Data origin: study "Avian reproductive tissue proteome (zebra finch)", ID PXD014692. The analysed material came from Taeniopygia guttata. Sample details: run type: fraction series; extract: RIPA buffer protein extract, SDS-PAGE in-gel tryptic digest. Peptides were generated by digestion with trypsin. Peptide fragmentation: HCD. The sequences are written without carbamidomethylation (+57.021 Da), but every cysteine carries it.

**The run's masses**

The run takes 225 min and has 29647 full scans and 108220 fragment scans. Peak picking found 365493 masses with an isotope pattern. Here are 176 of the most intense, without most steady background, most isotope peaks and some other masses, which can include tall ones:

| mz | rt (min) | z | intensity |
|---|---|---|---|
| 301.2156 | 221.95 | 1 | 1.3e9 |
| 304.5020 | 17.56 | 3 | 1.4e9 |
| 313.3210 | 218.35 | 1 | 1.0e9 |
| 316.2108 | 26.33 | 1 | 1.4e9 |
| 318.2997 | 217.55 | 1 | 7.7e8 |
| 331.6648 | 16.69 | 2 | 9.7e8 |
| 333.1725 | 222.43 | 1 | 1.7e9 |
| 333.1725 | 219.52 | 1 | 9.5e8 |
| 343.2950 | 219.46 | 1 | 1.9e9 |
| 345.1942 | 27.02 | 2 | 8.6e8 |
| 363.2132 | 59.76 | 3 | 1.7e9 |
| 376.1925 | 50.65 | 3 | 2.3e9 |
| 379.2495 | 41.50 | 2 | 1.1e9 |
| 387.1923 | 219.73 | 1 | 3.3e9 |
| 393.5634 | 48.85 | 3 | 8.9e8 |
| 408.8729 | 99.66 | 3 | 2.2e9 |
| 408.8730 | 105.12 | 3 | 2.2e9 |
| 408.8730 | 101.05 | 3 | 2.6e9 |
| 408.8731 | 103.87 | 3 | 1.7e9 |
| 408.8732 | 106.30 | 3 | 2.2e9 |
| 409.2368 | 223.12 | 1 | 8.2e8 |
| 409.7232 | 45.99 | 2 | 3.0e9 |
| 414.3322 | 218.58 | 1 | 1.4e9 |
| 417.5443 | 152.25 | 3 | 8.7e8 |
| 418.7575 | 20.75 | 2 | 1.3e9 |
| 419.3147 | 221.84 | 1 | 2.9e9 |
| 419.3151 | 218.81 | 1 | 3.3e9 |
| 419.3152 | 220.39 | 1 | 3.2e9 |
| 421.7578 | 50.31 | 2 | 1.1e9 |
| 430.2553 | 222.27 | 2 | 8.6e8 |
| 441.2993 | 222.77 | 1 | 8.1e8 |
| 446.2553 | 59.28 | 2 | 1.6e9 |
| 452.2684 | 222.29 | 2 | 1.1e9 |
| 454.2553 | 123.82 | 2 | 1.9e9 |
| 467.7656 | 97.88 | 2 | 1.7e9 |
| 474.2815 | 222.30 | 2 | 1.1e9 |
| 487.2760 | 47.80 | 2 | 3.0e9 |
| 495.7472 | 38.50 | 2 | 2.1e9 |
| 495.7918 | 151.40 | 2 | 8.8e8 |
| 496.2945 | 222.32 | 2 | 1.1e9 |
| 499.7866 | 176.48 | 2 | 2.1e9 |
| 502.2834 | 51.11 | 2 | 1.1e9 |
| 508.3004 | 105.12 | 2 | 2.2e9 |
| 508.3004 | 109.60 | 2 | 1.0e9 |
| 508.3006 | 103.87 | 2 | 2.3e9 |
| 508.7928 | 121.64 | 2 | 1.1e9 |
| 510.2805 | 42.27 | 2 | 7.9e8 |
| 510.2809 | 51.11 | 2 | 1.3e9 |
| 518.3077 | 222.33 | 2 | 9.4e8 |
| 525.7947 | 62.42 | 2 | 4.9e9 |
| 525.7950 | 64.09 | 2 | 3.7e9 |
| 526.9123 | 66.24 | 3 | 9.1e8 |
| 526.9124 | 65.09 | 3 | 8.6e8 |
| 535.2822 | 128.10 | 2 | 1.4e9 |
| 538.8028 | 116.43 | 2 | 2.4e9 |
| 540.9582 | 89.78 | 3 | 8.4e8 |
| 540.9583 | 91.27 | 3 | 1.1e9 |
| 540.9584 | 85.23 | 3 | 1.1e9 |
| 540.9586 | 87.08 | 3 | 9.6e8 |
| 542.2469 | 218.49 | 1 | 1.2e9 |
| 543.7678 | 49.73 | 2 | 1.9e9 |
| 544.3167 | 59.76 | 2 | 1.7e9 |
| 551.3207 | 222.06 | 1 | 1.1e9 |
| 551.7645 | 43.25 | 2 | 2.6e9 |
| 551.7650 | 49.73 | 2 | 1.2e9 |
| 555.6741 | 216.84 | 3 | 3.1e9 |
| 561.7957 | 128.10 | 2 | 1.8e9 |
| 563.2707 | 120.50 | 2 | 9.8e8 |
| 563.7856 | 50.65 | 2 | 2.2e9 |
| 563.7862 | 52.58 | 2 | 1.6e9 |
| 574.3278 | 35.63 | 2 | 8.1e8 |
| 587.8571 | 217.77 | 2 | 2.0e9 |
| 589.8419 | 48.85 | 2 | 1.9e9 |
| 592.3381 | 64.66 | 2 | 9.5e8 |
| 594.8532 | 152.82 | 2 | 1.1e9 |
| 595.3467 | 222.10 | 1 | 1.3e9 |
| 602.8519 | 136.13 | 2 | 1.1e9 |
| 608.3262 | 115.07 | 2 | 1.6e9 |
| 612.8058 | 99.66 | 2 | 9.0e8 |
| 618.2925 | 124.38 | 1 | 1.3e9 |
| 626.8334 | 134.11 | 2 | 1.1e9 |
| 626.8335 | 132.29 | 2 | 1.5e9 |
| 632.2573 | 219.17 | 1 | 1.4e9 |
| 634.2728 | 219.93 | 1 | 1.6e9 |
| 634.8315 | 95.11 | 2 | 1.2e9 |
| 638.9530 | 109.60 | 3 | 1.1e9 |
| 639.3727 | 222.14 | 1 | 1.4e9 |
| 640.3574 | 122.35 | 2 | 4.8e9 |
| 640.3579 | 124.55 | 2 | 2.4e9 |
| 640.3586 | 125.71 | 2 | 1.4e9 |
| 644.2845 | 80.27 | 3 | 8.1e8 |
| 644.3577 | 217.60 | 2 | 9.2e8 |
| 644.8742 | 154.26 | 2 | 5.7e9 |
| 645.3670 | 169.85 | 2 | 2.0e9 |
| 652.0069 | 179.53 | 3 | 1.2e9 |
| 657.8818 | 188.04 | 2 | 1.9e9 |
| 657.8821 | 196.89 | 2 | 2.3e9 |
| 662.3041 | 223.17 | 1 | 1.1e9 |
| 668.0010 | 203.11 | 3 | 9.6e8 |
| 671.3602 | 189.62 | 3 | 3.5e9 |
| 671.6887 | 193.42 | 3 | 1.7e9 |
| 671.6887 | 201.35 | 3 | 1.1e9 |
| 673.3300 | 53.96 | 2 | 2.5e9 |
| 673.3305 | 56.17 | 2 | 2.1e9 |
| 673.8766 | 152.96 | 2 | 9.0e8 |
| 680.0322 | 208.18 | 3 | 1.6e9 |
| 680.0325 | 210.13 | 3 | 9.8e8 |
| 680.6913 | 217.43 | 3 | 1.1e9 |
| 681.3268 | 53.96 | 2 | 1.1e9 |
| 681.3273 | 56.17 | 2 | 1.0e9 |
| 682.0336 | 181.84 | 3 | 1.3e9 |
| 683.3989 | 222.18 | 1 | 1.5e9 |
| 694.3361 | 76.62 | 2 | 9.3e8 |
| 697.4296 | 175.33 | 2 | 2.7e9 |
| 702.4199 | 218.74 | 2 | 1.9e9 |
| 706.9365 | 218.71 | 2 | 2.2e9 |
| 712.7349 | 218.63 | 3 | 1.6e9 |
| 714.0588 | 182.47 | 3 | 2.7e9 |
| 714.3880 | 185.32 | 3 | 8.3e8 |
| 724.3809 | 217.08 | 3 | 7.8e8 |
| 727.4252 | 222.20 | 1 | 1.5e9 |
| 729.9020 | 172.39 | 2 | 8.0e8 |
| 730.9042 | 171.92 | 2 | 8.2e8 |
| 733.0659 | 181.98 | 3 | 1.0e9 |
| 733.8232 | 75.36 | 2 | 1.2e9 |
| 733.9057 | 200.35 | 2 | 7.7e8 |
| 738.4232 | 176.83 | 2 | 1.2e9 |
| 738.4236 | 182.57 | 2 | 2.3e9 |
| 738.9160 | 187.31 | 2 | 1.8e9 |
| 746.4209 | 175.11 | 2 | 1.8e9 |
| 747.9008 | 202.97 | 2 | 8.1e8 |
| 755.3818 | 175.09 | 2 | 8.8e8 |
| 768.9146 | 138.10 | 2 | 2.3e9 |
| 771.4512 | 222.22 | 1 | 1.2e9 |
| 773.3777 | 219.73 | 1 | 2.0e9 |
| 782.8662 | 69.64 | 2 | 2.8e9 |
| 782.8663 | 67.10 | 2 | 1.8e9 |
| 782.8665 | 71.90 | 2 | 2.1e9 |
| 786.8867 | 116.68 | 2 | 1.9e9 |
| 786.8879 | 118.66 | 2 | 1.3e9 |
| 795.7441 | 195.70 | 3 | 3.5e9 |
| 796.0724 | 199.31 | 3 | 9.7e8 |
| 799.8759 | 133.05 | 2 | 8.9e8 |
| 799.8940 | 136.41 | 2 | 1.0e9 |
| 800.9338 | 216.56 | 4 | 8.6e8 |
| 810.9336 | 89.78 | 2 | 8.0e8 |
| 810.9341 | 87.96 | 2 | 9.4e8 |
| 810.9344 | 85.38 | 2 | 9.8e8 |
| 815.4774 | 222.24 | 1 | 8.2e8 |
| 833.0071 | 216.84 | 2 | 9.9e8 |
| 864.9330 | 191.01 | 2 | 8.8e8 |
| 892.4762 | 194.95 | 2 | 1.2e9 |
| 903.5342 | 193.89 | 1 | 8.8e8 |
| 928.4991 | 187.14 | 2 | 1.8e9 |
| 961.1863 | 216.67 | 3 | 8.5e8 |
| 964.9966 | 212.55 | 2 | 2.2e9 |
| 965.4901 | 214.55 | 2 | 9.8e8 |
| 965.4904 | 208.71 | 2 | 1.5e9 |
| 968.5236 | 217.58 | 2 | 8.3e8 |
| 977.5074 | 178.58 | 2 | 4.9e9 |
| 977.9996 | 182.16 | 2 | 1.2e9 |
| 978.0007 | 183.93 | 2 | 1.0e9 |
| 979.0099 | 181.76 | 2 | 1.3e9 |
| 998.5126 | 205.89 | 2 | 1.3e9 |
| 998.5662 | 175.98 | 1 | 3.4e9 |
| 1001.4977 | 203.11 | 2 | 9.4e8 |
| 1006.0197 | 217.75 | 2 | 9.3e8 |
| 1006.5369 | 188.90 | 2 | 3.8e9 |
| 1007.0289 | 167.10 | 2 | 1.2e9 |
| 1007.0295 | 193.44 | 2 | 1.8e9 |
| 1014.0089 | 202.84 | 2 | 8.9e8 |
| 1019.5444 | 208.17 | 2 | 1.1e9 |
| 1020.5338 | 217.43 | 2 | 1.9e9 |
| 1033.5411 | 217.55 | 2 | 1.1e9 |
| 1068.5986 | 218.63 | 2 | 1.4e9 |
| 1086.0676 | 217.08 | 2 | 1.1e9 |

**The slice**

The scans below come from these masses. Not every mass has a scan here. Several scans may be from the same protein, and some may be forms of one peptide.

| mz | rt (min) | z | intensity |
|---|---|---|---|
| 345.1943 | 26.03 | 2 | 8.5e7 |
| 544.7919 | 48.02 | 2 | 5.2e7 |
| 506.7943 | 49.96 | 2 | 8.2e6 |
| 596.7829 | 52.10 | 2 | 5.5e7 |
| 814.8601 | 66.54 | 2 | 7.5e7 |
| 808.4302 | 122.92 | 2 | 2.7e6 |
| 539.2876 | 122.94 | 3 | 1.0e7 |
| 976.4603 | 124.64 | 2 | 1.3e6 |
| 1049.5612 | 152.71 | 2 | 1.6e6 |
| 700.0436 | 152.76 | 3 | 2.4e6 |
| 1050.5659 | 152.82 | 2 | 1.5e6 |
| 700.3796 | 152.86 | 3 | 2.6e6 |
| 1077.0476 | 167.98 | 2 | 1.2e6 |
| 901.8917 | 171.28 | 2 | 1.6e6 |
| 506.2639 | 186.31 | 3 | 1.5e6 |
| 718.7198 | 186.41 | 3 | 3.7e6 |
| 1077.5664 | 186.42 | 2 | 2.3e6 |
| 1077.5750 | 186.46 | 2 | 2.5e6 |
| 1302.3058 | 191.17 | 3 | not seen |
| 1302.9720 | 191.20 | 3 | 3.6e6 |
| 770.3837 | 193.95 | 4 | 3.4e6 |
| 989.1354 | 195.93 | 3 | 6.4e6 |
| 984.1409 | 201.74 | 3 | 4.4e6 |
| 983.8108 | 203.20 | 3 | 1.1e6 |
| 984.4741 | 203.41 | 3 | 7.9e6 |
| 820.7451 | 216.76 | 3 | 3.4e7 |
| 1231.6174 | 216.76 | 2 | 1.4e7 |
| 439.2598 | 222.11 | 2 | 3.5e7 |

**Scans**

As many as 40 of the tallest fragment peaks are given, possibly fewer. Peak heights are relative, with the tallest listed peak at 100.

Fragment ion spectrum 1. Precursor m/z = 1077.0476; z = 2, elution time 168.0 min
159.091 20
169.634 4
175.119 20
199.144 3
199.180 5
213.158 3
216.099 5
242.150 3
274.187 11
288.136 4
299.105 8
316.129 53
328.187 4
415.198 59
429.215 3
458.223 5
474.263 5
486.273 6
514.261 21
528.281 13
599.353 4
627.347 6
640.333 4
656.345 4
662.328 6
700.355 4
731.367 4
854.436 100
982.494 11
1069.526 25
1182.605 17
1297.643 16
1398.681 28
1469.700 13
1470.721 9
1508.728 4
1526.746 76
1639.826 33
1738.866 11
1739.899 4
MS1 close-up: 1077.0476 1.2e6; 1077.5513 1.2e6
Matches:
1) WEVVIGATDLSQPGPEAEVR [0.99]
Source protein: a variant or close relative of Peptidase S1 domain-containing protein (A0A674HHP0)
Ion assignments: imm. W = 159.091, y1 = 175.119, int VV = 199.144, int VI = 213.158, int SQ = 216.099, int IGA = 242.150, y2 = 274.187, a2 = 288.136, b2 = 316.129, int EVV = 328.187, b3 = 415.198, y4 = 474.263, a4 = 486.273, b4 = 514.261, a5 = 599.353, b5 = 627.347, y6 = 700.355, y8 = 854.436, y9 = 982.494, y10 = 1069.526, y11 = 1182.605, y12 = 1297.643, y13 = 1398.681, y14 = 1469.700, y15-H2O = 1508.728, y15 = 1526.746, y16 = 1639.826, y17 = 1738.866

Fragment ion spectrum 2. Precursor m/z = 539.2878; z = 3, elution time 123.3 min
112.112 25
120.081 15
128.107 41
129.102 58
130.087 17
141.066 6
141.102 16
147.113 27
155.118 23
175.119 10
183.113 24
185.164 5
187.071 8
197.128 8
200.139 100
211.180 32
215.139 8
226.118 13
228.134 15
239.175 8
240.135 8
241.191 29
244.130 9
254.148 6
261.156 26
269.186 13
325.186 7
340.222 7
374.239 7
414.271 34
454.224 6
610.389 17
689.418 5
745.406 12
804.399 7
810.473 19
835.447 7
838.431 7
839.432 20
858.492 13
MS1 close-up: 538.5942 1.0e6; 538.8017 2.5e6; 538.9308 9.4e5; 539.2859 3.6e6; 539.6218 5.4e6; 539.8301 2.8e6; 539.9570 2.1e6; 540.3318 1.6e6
Matches:
1) NIADSEKIEELLNK [0.90]
Source protein: LYR motif-containing protein 4 (LYRM4, B5FZA8)
Ion assignments: y1-H2O = 129.102, y1-NH3 = 130.087, y1 = 147.113, a2 = 200.139, b2 = 228.134, y2-NH3 = 244.130, y2 = 261.156, y3 = 374.239, y6 = 745.406, y7 = 858.492

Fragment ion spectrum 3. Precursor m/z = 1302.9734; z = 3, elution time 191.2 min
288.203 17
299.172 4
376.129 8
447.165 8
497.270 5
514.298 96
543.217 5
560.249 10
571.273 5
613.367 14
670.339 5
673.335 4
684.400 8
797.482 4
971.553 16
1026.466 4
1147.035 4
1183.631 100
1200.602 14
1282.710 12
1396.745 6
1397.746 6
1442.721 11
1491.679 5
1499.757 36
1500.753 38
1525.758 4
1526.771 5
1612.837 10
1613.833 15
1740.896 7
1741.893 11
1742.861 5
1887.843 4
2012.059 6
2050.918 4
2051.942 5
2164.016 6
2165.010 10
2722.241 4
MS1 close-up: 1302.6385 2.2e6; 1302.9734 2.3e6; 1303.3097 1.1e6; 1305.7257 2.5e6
Matches:
1) NNM[Oxidation]ALLELERPVECSDYIQLGCVPDSSLAVPELR via the M+3 peak [0.98]
Source protein: Peptidase S1 domain-containing protein (A0A674HHP0)
Ion assignments: y2 = 288.203, int QLG = 299.172, b3 = 376.129, b4 = 447.165, y4-NH3 = 497.270, y4 = 514.298, b5-NH3 = 543.217, b5 = 560.249, int PDSSLA = 571.273, y5 = 613.367, b6 = 673.335, y6 = 684.400, y7 = 797.482, y9 = 971.553, y11 = 1183.631, b10 = 1200.602, y12 = 1282.710, y13 = 1442.721, y14 = 1499.757, y14 isotope = 1500.753, b13 = 1525.758, b13 isotope = 1526.771, y15 = 1612.837, y15 isotope = 1613.833, y16 = 1740.896, y16 isotope = 1741.893, b16 = 1887.843, b17 = 2050.918, b18 = 2164.016, b18 isotope = 2165.010

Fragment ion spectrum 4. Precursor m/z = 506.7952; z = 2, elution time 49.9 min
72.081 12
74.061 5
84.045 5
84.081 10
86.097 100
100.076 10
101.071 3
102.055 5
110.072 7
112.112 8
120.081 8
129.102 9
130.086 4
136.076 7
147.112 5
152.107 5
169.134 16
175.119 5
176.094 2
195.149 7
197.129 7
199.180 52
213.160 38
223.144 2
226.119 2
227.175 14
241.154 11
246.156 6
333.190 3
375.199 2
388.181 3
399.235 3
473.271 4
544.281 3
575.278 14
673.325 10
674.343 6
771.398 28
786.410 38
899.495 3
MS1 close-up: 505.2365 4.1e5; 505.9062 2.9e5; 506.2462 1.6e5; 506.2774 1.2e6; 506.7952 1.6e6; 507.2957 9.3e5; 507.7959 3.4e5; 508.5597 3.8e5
Matches:
1) LIIERPGNT [0.85]
Source protein: LYR motif-containing protein 4 (LYRM4, B5FZA8)
Ion assignments: imm. T = 74.061, imm. E-H2O = 84.045, imm. L/I = 86.097, y1-H2O = 102.055, a2 = 199.180, b2 = 227.175, y4 = 388.181, int IER = 399.235, y5 = 544.281, y6 = 673.325, y7 = 786.410, y8 = 899.495

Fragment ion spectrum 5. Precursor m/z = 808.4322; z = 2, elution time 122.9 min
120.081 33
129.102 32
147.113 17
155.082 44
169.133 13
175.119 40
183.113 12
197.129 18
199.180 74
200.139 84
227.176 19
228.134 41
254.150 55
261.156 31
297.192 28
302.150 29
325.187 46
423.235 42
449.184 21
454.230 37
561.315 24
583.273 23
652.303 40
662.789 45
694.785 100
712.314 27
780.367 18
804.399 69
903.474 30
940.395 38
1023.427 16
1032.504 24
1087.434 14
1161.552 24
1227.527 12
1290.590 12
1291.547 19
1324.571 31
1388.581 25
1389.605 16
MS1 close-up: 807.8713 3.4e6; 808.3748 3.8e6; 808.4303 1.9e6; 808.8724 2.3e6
Same neutral mass as scan 2, in a different charge state and at about the same time. The peaks in common include scan 2's b2, y1 and y2.
Matches:
1) NIADSEKIEELLNK [0.60]
Source protein: LYR motif-containing protein 4 (LYRM4, B5FZA8), if the peptide is right
Ion assignments: y1-H2O = 129.102, y1 = 147.113, a2 = 200.139, b2 = 228.134, y2 = 261.156
Another precursor seems to contribute: IIPGFM[Oxidation]CQGGDFTR [z=2] - y1 = 175.119, b2 = 227.176, y3 = 423.235, y6 = 652.303, y7 = 780.367, y8 = 940.395, y9 = 1087.434, y12 = 1388.581

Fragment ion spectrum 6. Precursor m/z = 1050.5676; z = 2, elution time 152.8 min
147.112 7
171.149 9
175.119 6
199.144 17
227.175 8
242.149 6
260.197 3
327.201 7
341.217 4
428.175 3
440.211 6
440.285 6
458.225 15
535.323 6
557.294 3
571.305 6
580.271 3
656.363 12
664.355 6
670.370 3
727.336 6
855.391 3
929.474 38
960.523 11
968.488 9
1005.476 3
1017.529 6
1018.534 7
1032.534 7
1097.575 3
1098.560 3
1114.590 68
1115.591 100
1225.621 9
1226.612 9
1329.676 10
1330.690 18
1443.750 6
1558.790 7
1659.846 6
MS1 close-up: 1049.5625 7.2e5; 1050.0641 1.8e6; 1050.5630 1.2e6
Matches:
1) VVIGATDLSQPGPGAAEFQIK via the M+2 peak [0.85]
2) VVIGATDLSQ[Deamidated]PGPGAAEFQIK via the M+1 peak [0.10]
A deamidated peptide is hard to tell from a heavier isotope of the unmodified one.
Source protein: a variant or close relative of Peptidase S1 domain-containing protein (A0A674HHP0)
Ion assignments for the first candidate: y1 = 147.112, a2 = 171.149, b2 = 199.144, int IGA = 242.149, y2 = 260.197, int VIGA = 341.217, b5 = 440.285, y4 = 535.323, b7 = 656.363, y5 = 664.355, y9 = 960.523, y10 = 1017.529, y10 isotope = 1018.534, y11-NH3 = 1097.575, y11 = 1114.590, y11 isotope = 1115.591, y12-NH3 = 1225.621, y13 = 1329.676, y13 isotope = 1330.690

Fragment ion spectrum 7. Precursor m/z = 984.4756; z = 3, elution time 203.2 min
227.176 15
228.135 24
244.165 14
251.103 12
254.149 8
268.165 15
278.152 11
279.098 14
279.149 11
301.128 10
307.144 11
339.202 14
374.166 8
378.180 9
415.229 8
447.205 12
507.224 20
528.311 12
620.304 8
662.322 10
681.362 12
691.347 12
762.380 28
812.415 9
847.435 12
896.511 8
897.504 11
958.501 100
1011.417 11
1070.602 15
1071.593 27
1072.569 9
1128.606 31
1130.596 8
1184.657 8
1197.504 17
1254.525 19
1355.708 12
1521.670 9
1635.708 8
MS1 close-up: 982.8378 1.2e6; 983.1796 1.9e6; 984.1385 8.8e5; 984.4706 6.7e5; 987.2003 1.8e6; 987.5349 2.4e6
Matches:
1) DYLM[Oxidation]STHFWGPVANWGLPVAAINDMK via the M+2 peak [0.90]
2) DYLMSTH[Oxidation]FWGPVANWGLPVAAINDMK via the M+2 peak [0.05]
Same sequence; the site is what is uncertain.
Source protein: Mitochondrial pyruvate carrier (B5FZS4)
Ion assignments for the first candidate: int IN = 228.135, a2 = 251.103, int GPV = 254.149, int PVA = 268.165, y2 = 278.152, b2 = 279.098, int NW = 301.128, int PVAA = 339.202, b3-H2O = 374.166, y4 = 507.224, y5 = 620.304, y6 = 691.347, y7 = 762.380, y9 = 958.501, b8 = 1011.417, y10 = 1071.593, y11 = 1128.606, b9 = 1197.504, b10 = 1254.525, b13 = 1521.670, b14 = 1635.708

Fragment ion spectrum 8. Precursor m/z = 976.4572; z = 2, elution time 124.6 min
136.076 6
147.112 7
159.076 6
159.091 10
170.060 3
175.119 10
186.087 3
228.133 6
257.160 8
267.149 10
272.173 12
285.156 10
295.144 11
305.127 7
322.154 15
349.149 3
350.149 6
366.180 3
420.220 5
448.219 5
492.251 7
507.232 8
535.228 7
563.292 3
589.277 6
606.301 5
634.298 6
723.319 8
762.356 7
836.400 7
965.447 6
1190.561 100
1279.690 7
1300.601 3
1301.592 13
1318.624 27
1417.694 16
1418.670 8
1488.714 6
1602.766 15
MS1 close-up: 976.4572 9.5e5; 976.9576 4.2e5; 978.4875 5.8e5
Matches:
1) WYGGAVQPQELCAGYPR [0.99]
Source protein: Peptidase S1 domain-containing protein (A0A674HHP0)
Ion assignments: imm. Y = 136.076, imm. W = 159.091, y1 = 175.119, int GGA = 186.087, int VQ = 228.133, y2 = 272.173, int GGAV = 285.156, a2 = 322.154, int YGGA = 349.149, b2 = 350.149, y4 = 492.251, a5 = 507.232, b5 = 535.228, y5 = 563.292, a6 = 606.301, b6 = 634.298, y6 = 723.319, b7 = 762.356, y7 = 836.400, y8 = 965.447, y10 = 1190.561, y11-H2O = 1300.601, y11-NH3 = 1301.592, y11 = 1318.624, y12 = 1417.694, y13 = 1488.714, y15 = 1602.766

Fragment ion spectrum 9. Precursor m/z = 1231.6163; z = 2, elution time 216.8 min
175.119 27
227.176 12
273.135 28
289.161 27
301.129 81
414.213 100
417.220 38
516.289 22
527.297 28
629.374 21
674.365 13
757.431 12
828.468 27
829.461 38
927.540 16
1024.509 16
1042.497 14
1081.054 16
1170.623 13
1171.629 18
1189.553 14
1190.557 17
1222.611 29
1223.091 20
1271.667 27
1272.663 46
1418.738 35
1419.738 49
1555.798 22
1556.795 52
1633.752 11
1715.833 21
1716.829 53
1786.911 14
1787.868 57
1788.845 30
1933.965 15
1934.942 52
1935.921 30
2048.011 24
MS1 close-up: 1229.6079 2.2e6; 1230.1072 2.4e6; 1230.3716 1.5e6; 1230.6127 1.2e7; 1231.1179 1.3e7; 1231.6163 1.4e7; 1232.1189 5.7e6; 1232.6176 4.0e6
Matches:
1) NWLLFACHFTN[Deamidated]EVAQLVQGGR via the M+1 peak [0.90]
Source protein: Mitochondrial pyruvate carrier (B5FZS4)
Ion assignments: y1 = 175.119, int LL = 227.176, a2 = 273.135, y3 = 289.161, b2 = 301.129, b3 = 414.213, y4 = 417.220, y5 = 516.289, b4 = 527.297, y6 = 629.374, b5 = 674.365, y7 = 757.431, y8 = 828.468, y9 = 927.540, y18^2+ = 1024.509, b8 = 1042.497, y19^2+ = 1081.054, y11 = 1171.629, b9 = 1189.553, b9 isotope = 1190.557, precursor-NH3^2+ = 1222.611, y12 = 1272.663, y13 = 1419.738, y14 = 1556.795, b13 = 1633.752, y15 = 1716.829, y16 = 1787.868, y17 = 1934.942, y18 = 2048.011

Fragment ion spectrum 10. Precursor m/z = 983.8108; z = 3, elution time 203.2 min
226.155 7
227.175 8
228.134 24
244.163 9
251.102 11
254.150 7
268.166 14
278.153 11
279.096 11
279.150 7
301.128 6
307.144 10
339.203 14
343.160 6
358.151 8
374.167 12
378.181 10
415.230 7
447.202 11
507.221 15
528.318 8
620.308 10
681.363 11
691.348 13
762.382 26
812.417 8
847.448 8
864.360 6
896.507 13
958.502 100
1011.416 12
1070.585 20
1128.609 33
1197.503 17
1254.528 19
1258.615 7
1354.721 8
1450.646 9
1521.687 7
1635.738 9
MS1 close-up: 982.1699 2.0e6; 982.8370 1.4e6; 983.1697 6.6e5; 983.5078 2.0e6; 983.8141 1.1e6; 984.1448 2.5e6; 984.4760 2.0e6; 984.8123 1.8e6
Matches:
1) DYLM[Oxidation]STHFWGPVANWGLPVAAINDMK [0.99]
Source protein: Mitochondrial pyruvate carrier (B5FZS4)
Ion assignments: int IN = 228.134, a2 = 251.102, int GPV = 254.150, int PVA = 268.166, y2 = 278.153, b2 = 279.096, int NW = 301.128, int PVAA = 339.203, int IND = 343.160, int NWG = 358.151, b3-H2O = 374.167, y4 = 507.221, y5 = 620.308, y6 = 691.348, y7 = 762.382, b7 = 864.360, y9 = 958.502, b8 = 1011.416, y11 = 1128.609, b9 = 1197.503, b10 = 1254.528, b12 = 1450.646, b13 = 1521.687, b14 = 1635.738

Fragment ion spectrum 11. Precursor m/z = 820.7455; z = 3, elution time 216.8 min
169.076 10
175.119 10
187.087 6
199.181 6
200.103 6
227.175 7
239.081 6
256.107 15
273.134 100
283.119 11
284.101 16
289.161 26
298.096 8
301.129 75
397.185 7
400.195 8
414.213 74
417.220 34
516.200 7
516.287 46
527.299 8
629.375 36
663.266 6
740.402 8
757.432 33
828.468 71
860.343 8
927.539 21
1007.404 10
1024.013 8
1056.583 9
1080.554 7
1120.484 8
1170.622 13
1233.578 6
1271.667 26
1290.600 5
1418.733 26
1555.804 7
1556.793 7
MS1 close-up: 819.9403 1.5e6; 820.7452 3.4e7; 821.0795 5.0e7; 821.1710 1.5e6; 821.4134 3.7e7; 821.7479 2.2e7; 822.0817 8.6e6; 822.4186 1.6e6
Matches:
1) NWLLFACHFTNEVAQLVQGGR [0.99]
Source protein: Mitochondrial pyruvate carrier (B5FZS4)
Ion assignments: y1 = 175.119, int LL-CO = 199.181, int AQ = 200.103, int LL = 227.175, a2 = 273.134, b2-H2O = 283.119, b2-NH3 = 284.101, y3 = 289.161, int CH = 298.096, b2 = 301.129, b3-NH3 = 397.185, y4-NH3 = 400.195, b3 = 414.213, y4 = 417.220, int FACH = 516.200, y5 = 516.287, b4 = 527.299, y6 = 629.375, y7-NH3 = 740.402, y7 = 757.432, y8 = 828.468, y9 = 927.539, y18^2+ = 1024.013, y10 = 1056.583, y19^2+ = 1080.554, y11 = 1170.622, y12 = 1271.667, b10 = 1290.600, y13 = 1418.733, y14 = 1555.804

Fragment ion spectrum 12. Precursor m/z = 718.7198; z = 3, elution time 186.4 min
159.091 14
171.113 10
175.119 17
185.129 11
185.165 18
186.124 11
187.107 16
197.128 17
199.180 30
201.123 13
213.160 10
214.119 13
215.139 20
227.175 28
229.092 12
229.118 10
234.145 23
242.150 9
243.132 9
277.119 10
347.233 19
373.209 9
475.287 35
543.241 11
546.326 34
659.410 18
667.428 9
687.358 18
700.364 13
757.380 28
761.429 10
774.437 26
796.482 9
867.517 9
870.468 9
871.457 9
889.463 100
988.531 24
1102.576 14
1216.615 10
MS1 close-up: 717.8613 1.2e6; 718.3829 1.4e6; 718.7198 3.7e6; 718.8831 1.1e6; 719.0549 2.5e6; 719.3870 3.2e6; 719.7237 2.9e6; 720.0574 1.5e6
Matches:
1) WEVVIGATDLAQLGPEAEVR via the M+1 peak [0.60]
Source protein: Peptidase S1 domain-containing protein (A0A674HHP0), if the peptide is right
Ion assignments: imm. W = 159.091, y1 = 175.119, y6 = 700.364, y7 = 757.380, y8 = 870.468

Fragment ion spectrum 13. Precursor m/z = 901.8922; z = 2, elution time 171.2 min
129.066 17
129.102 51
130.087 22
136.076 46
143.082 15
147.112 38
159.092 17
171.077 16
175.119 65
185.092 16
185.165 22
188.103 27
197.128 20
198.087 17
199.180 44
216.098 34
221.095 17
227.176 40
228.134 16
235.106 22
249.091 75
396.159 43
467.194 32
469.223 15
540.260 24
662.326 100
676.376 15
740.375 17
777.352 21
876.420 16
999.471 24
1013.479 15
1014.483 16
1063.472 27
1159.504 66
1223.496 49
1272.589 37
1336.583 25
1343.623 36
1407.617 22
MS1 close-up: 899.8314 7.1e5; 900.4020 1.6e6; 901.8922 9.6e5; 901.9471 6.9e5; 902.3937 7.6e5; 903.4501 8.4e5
Matches:
1) M[Oxidation]TFALCCYSLAFM[Oxidation]R [0.99]
Source protein: Mitochondrial pyruvate carrier (B5FZS4)
Ion assignments: imm. Y = 136.076, y1 = 175.119, b2-CH4SO = 185.092, a2 = 221.095, b2 = 249.091, b3 = 396.159, b4 = 467.194, y3 = 469.223, y4 = 540.260, y6-CH4SO = 676.376, y6 = 740.375, y8-CH4SO = 999.471, y8 = 1063.472, y9-CH4SO = 1159.504, y9 = 1223.496, y10-CH4SO = 1272.589, y10 = 1336.583, y11-CH4SO = 1343.623, y11 = 1407.617

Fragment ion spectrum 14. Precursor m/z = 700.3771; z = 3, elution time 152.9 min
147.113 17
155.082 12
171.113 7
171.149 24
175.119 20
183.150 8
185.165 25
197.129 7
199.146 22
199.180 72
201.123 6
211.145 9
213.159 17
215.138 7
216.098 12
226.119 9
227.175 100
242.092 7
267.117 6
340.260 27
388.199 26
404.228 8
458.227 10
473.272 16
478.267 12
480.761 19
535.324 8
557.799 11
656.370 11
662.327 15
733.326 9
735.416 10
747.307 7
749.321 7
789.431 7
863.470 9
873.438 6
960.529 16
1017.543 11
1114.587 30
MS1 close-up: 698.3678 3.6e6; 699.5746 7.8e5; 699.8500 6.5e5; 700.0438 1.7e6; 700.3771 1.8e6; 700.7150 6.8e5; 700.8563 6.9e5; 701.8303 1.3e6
Matches:
1) VVIGATDLSQPGPGAAEFQIK via the M+1 peak [0.90]
Source protein: a variant or close relative of Peptidase S1 domain-containing protein (A0A674HHP0)
Ion assignments: y1 = 147.113, a2 = 171.149, b2 = 199.146, int PGA = 226.119, y9^2+ = 480.761, y4 = 535.324, y11^2+ = 557.799, b7 = 656.370, y6 = 735.416, y7-NH3 = 789.431, y8 = 863.470, y9 = 960.529, y10 = 1017.543, y11 = 1114.587

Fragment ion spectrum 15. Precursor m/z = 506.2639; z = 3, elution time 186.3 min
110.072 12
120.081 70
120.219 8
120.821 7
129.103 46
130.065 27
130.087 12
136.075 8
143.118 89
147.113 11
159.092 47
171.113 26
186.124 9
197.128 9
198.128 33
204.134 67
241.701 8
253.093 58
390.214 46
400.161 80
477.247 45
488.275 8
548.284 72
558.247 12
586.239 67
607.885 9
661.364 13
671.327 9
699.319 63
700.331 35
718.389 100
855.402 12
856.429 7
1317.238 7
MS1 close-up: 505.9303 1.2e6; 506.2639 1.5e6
Matches:
1) DHFWLVGLASWGK via the M+1 peak [0.99]
Source protein: Peptidase S1 domain-containing protein (A0A674HHP0)
Ion assignments: imm. H = 110.072, imm. F = 120.081, y1-H2O = 129.103, y1-NH3 = 130.087, int GL-CO = 143.118, y1 = 147.113, imm. W = 159.092, int GL = 171.113, y2-H2O = 186.124, y2 = 204.134, b2 = 253.093, y3 = 390.214, b3 = 400.161, y4 = 477.247, y5 = 548.284, a4 = 558.247, b4 = 586.239, y6 = 661.364, a5 = 671.327, b5 = 699.319, y7 = 718.389, b7 = 855.402

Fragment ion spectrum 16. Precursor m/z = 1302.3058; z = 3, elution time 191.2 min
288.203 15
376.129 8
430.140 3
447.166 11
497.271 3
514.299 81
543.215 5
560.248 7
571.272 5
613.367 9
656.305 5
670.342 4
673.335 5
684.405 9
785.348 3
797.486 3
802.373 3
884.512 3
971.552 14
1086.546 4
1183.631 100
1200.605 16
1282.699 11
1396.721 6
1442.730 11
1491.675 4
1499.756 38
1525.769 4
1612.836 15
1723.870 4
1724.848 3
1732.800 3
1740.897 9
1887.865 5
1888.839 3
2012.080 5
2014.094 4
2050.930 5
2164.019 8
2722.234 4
Matches:
1) NNM[Oxidation]ALLELERPVECSDYIQLGCVPDSSLAVPELR via the M+1 peak [0.99]
Source protein: Peptidase S1 domain-containing protein (A0A674HHP0)
Ion assignments: y2 = 288.203, b3 = 376.129, b4-NH3 = 430.140, b4 = 447.166, y4-NH3 = 497.271, y4 = 514.299, b5 = 560.248, int PDSSLA = 571.272, y5 = 613.367, b6-NH3 = 656.305, b6 = 673.335, y6 = 684.405, b7-NH3 = 785.348, y7 = 797.486, b7 = 802.373, y8 = 884.512, y9 = 971.552, y11 = 1183.631, b10 = 1200.605, y12 = 1282.699, b12 = 1396.721, y13 = 1442.730, y14 = 1499.756, b13 = 1525.769, y15 = 1612.836, y16-NH3 = 1723.870, y16 = 1740.897, b16 = 1887.865, b17 = 2050.930, b18 = 2164.019

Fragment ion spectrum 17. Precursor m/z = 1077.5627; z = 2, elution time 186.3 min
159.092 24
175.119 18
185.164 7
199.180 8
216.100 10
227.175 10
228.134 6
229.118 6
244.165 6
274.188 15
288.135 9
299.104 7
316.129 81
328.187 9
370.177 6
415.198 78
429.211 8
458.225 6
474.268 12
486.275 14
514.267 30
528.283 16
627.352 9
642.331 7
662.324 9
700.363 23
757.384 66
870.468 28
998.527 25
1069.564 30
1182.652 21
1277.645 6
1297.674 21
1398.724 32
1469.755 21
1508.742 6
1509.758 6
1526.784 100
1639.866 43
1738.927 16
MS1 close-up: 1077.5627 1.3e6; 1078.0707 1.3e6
Matches:
1) WEVVIGATDLAQLGPEAEVR via the M+1 peak [0.99]
Source protein: Peptidase S1 domain-containing protein (A0A674HHP0)
Ion assignments: imm. W = 159.092, y1 = 175.119, int EV = 229.118, y2 = 274.188, a2 = 288.135, b2 = 316.129, int EVV = 328.187, b3 = 415.198, y4 = 474.268, a4 = 486.275, b4 = 514.267, b5 = 627.352, y6 = 700.363, y7 = 757.384, y8 = 870.468, y9 = 998.527, y10 = 1069.564, y11 = 1182.652, y12 = 1297.674, y13 = 1398.724, y14 = 1469.755, y15-NH3 = 1509.758, y15 = 1526.784, y16 = 1639.866, y17 = 1738.927

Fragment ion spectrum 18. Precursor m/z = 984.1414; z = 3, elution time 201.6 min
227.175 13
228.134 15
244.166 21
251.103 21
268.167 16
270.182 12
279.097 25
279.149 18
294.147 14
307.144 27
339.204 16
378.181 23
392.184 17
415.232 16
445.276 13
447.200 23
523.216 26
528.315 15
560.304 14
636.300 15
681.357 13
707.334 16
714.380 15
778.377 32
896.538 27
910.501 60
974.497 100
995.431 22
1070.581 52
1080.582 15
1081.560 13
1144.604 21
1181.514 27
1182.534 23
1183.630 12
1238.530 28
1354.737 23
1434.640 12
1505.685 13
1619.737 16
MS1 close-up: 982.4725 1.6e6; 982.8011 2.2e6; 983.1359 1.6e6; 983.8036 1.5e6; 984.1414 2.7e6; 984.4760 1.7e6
Matches:
1) DYLMSTHFWGPVANWGLPVAAINDM[Oxidation]K via the M+1 peak [0.98]
Source protein: Mitochondrial pyruvate carrier (B5FZS4)
Ion assignments: int IN = 228.134, a2 = 251.103, int PVA = 268.167, b2 = 279.097, y2 = 294.147, int PVAA = 339.204, b3 = 392.184, b4 = 523.216, y5 = 636.300, y6 = 707.334, y7-CH4SO = 714.380, y7 = 778.377, y9-CH4SO = 910.501, y9 = 974.497, b8 = 995.431, y11 = 1144.604, b9 = 1181.514, b10 = 1238.530, b12 = 1434.640, b13 = 1505.685, b14 = 1619.737

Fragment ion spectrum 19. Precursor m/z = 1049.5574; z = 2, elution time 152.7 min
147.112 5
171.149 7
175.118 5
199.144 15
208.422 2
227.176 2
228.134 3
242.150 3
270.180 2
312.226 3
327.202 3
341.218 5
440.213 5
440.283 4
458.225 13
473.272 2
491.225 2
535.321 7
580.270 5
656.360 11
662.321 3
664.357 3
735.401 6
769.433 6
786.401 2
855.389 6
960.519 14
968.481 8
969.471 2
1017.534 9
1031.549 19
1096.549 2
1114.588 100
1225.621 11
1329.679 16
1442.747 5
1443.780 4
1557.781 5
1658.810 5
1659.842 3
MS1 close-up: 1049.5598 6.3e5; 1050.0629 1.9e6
Matches:
1) VVIGATDLSQPGPGAAEFQIK [0.99]
Source protein: a variant or close relative of Peptidase S1 domain-containing protein (A0A674HHP0)
Ion assignments: y1 = 147.112, a2 = 171.149, b2 = 199.144, int QI = 242.150, int VIG = 270.180, b3 = 312.226, int VIGA = 341.218, b5 = 440.283, y4 = 535.321, b7 = 656.360, y5 = 664.357, y6 = 735.401, b8 = 769.433, y9 = 960.519, y10 = 1017.534, y11 = 1114.588, y12-NH3 = 1225.621, y13 = 1329.679, y14 = 1442.747, y15 = 1557.781, y16 = 1658.810

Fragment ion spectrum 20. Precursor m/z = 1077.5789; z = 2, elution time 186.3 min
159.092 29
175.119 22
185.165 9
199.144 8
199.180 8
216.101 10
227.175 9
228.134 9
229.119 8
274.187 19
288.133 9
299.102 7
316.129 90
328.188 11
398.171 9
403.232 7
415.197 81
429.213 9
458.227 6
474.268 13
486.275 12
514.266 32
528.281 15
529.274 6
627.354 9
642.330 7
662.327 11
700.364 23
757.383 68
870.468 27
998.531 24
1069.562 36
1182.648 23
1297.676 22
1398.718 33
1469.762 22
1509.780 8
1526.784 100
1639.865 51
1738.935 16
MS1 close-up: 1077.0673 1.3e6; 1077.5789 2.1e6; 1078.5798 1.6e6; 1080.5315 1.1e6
Matches:
1) WEVVIGATDLAQLGPEAEVR via the M+1 peak [0.90]
Source protein: Peptidase S1 domain-containing protein (A0A674HHP0)
Ion assignments: imm. W = 159.092, y1 = 175.119, int VV = 199.144, int EV = 229.119, y2 = 274.187, a2 = 288.133, b2 = 316.129, int EVV = 328.188, y3 = 403.232, b3 = 415.197, y4 = 474.268, a4 = 486.275, b4 = 514.266, b5 = 627.354, y6 = 700.364, y7 = 757.383, y8 = 870.468, y9 = 998.531, y10 = 1069.562, y11 = 1182.648, y12 = 1297.676, y13 = 1398.718, y14 = 1469.762, y15 = 1526.784, y16 = 1639.865, y17 = 1738.935

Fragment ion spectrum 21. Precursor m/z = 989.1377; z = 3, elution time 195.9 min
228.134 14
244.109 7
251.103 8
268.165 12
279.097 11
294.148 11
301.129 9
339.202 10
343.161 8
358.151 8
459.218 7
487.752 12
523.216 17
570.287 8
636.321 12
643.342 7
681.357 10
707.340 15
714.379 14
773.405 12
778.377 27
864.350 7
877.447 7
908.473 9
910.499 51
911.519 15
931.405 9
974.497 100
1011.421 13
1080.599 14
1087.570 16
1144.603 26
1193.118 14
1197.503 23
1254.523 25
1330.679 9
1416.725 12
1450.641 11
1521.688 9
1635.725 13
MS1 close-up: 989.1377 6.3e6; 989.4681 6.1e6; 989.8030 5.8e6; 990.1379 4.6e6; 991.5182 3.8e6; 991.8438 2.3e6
Compared with scan 10, this peptide measures about 15.98 Da heavier. The peaks in common include that scan's b2, b7, b8, b9, b10, b12, b13 and b14. Shifted by that mass: scan 10's y6 to 707.340, y7 to 778.377, y9 to 974.497, y11 to 1144.603.
Matches:
1) DYLM[Oxidation]STHFWGPVANWGLPVAAINDM[Oxidation]K [0.99]
Source protein: Mitochondrial pyruvate carrier (B5FZS4)
Ion assignments: int IN = 228.134, int WG = 244.109, a2 = 251.103, int PVA = 268.165, b2 = 279.097, y2 = 294.148, int NW = 301.129, int PVAA = 339.202, int IND = 343.161, int NWG = 358.151, y4-CH4SO = 459.218, y9^2+ = 487.752, y4 = 523.216, y6-CH4SO = 643.342, y6 = 707.340, y7-CH4SO = 714.379, y7 = 778.377, b7 = 864.350, y8 = 877.447, y9-CH4SO = 910.499, b16-NH3^2+ = 931.405, y9 = 974.497, b8 = 1011.421, y11-CH4SO = 1080.599, y10 = 1087.570, y11 = 1144.603, b9 = 1197.503, b10 = 1254.523, y12 = 1330.679, b12 = 1450.641, b13 = 1521.688, b14 = 1635.725

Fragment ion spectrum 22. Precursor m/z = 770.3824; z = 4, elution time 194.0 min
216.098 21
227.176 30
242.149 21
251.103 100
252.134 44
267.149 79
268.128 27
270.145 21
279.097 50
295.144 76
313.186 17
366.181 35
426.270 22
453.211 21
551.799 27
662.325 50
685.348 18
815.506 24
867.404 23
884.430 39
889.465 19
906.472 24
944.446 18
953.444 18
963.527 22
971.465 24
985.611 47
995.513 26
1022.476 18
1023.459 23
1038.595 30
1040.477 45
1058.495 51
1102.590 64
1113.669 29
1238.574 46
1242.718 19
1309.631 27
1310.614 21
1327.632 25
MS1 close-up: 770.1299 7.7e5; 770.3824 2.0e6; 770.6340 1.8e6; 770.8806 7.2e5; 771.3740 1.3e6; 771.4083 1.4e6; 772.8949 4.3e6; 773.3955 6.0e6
Matches:
1) DYLMSTHFWGPVANWGLPVAAINDM[Oxidation]KK via the M+1 peak [0.55]
Source protein: Mitochondrial pyruvate carrier (B5FZS4), if the peptide is right
Ion assignments: a2 = 251.103, b2 = 279.097, y10^2+ = 551.799, y8 = 906.472, y10-CH4SO = 1038.595, y10 = 1102.590

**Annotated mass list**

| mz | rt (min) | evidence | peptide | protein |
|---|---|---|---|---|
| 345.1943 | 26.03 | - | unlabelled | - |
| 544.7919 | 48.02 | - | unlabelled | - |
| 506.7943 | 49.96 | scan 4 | LIIERPGNT | LYRM4 |
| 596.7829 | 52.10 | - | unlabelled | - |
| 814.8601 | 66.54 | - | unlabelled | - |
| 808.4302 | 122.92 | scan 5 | NIADSEKIEELLNK (uncertain) | LYRM4, if the peptide is right |
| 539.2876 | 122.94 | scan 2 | NIADSEKIEELLNK | LYRM4 |
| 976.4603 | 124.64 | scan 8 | WYGGAVQPQELCAGYPR | Peptidase S1 domain-containing protein (A0A674HHP0) |
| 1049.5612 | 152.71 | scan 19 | VVIGATDLSQPGPGAAEFQIK | a variant or close relative of Peptidase S1 domain-containing protein (A0A674HHP0) |
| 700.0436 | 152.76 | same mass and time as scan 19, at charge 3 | VVIGATDLSQPGPGAAEFQIK | a variant or close relative of Peptidase S1 domain-containing protein (A0A674HHP0) |
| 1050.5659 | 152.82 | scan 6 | VVIGATDLSQPGPGAAEFQIK via the M+2 peak | a variant or close relative of Peptidase S1 domain-containing protein (A0A674HHP0) |
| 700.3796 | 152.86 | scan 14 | VVIGATDLSQPGPGAAEFQIK via the M+1 peak | a variant or close relative of Peptidase S1 domain-containing protein (A0A674HHP0) |
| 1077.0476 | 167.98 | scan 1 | WEVVIGATDLSQPGPEAEVR | a variant or close relative of Peptidase S1 domain-containing protein (A0A674HHP0) |
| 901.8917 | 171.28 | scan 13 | M[Oxidation]TFALCCYSLAFM[Oxidation]R | Mitochondrial pyruvate carrier (B5FZS4) |
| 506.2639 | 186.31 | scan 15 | DHFWLVGLASWGK via the M+1 peak | Peptidase S1 domain-containing protein (A0A674HHP0) |
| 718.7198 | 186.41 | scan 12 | WEVVIGATDLAQLGPEAEVR via the M+1 peak (uncertain) | Peptidase S1 domain-containing protein (A0A674HHP0), if the peptide is right |
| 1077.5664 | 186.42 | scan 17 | WEVVIGATDLAQLGPEAEVR via the M+1 peak | Peptidase S1 domain-containing protein (A0A674HHP0) |
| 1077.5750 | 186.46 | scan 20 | WEVVIGATDLAQLGPEAEVR via the M+1 peak | Peptidase S1 domain-containing protein (A0A674HHP0) |
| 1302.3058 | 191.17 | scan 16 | NNM[Oxidation]ALLELERPVECSDYIQLGCVPDSSLAVPELR via the M+1 peak | Peptidase S1 domain-containing protein (A0A674HHP0) |
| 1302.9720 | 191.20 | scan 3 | NNM[Oxidation]ALLELERPVECSDYIQLGCVPDSSLAVPELR via the M+3 peak | Peptidase S1 domain-containing protein (A0A674HHP0) |
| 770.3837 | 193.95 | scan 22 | DYLMSTHFWGPVANWGLPVAAINDM[Oxidation]KK via the M+1 peak (uncertain) | Mitochondrial pyruvate carrier (B5FZS4), if the peptide is right |
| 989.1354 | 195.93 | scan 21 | DYLM[Oxidation]STHFWGPVANWGLPVAAINDM[Oxidation]K | Mitochondrial pyruvate carrier (B5FZS4) |
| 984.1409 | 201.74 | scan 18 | DYLMSTHFWGPVANWGLPVAAINDM[Oxidation]K via the M+1 peak | Mitochondrial pyruvate carrier (B5FZS4) |
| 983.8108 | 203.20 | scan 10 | DYLM[Oxidation]STHFWGPVANWGLPVAAINDMK | Mitochondrial pyruvate carrier (B5FZS4) |
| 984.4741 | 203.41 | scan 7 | DYLM[Oxidation]STHFWGPVANWGLPVAAINDMK via the M+2 peak (site uncertain) | Mitochondrial pyruvate carrier (B5FZS4) |
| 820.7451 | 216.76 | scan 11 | NWLLFACHFTNEVAQLVQGGR | Mitochondrial pyruvate carrier (B5FZS4) |
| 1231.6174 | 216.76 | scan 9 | NWLLFACHFTN[Deamidated]EVAQLVQGGR via the M+1 peak | Mitochondrial pyruvate carrier (B5FZS4) |
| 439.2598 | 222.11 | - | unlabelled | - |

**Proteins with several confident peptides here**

- Scans 1, 3, 6, 8, 14, 15, 16, 17, 19 and 20: 6 peptides of Peptidase S1 domain-containing protein (A0A674HHP0) or of its close relatives. Scan 12 may belong here too.
- Scans 2 and 4: 2 peptides of LYR motif-containing protein 4 (LYRM4, B5FZA8). These scans cover residues 45-58 and 81-89 of its 89 residues. Scan 5 may belong here too.
- Scans 7, 9, 10, 11, 13, 18 and 21: 3 peptides of Mitochondrial pyruvate carrier (B5FZS4). These scans cover residues 20-45, 55-68 and 77-97 of its 107 residues. Scan 22 may belong here too.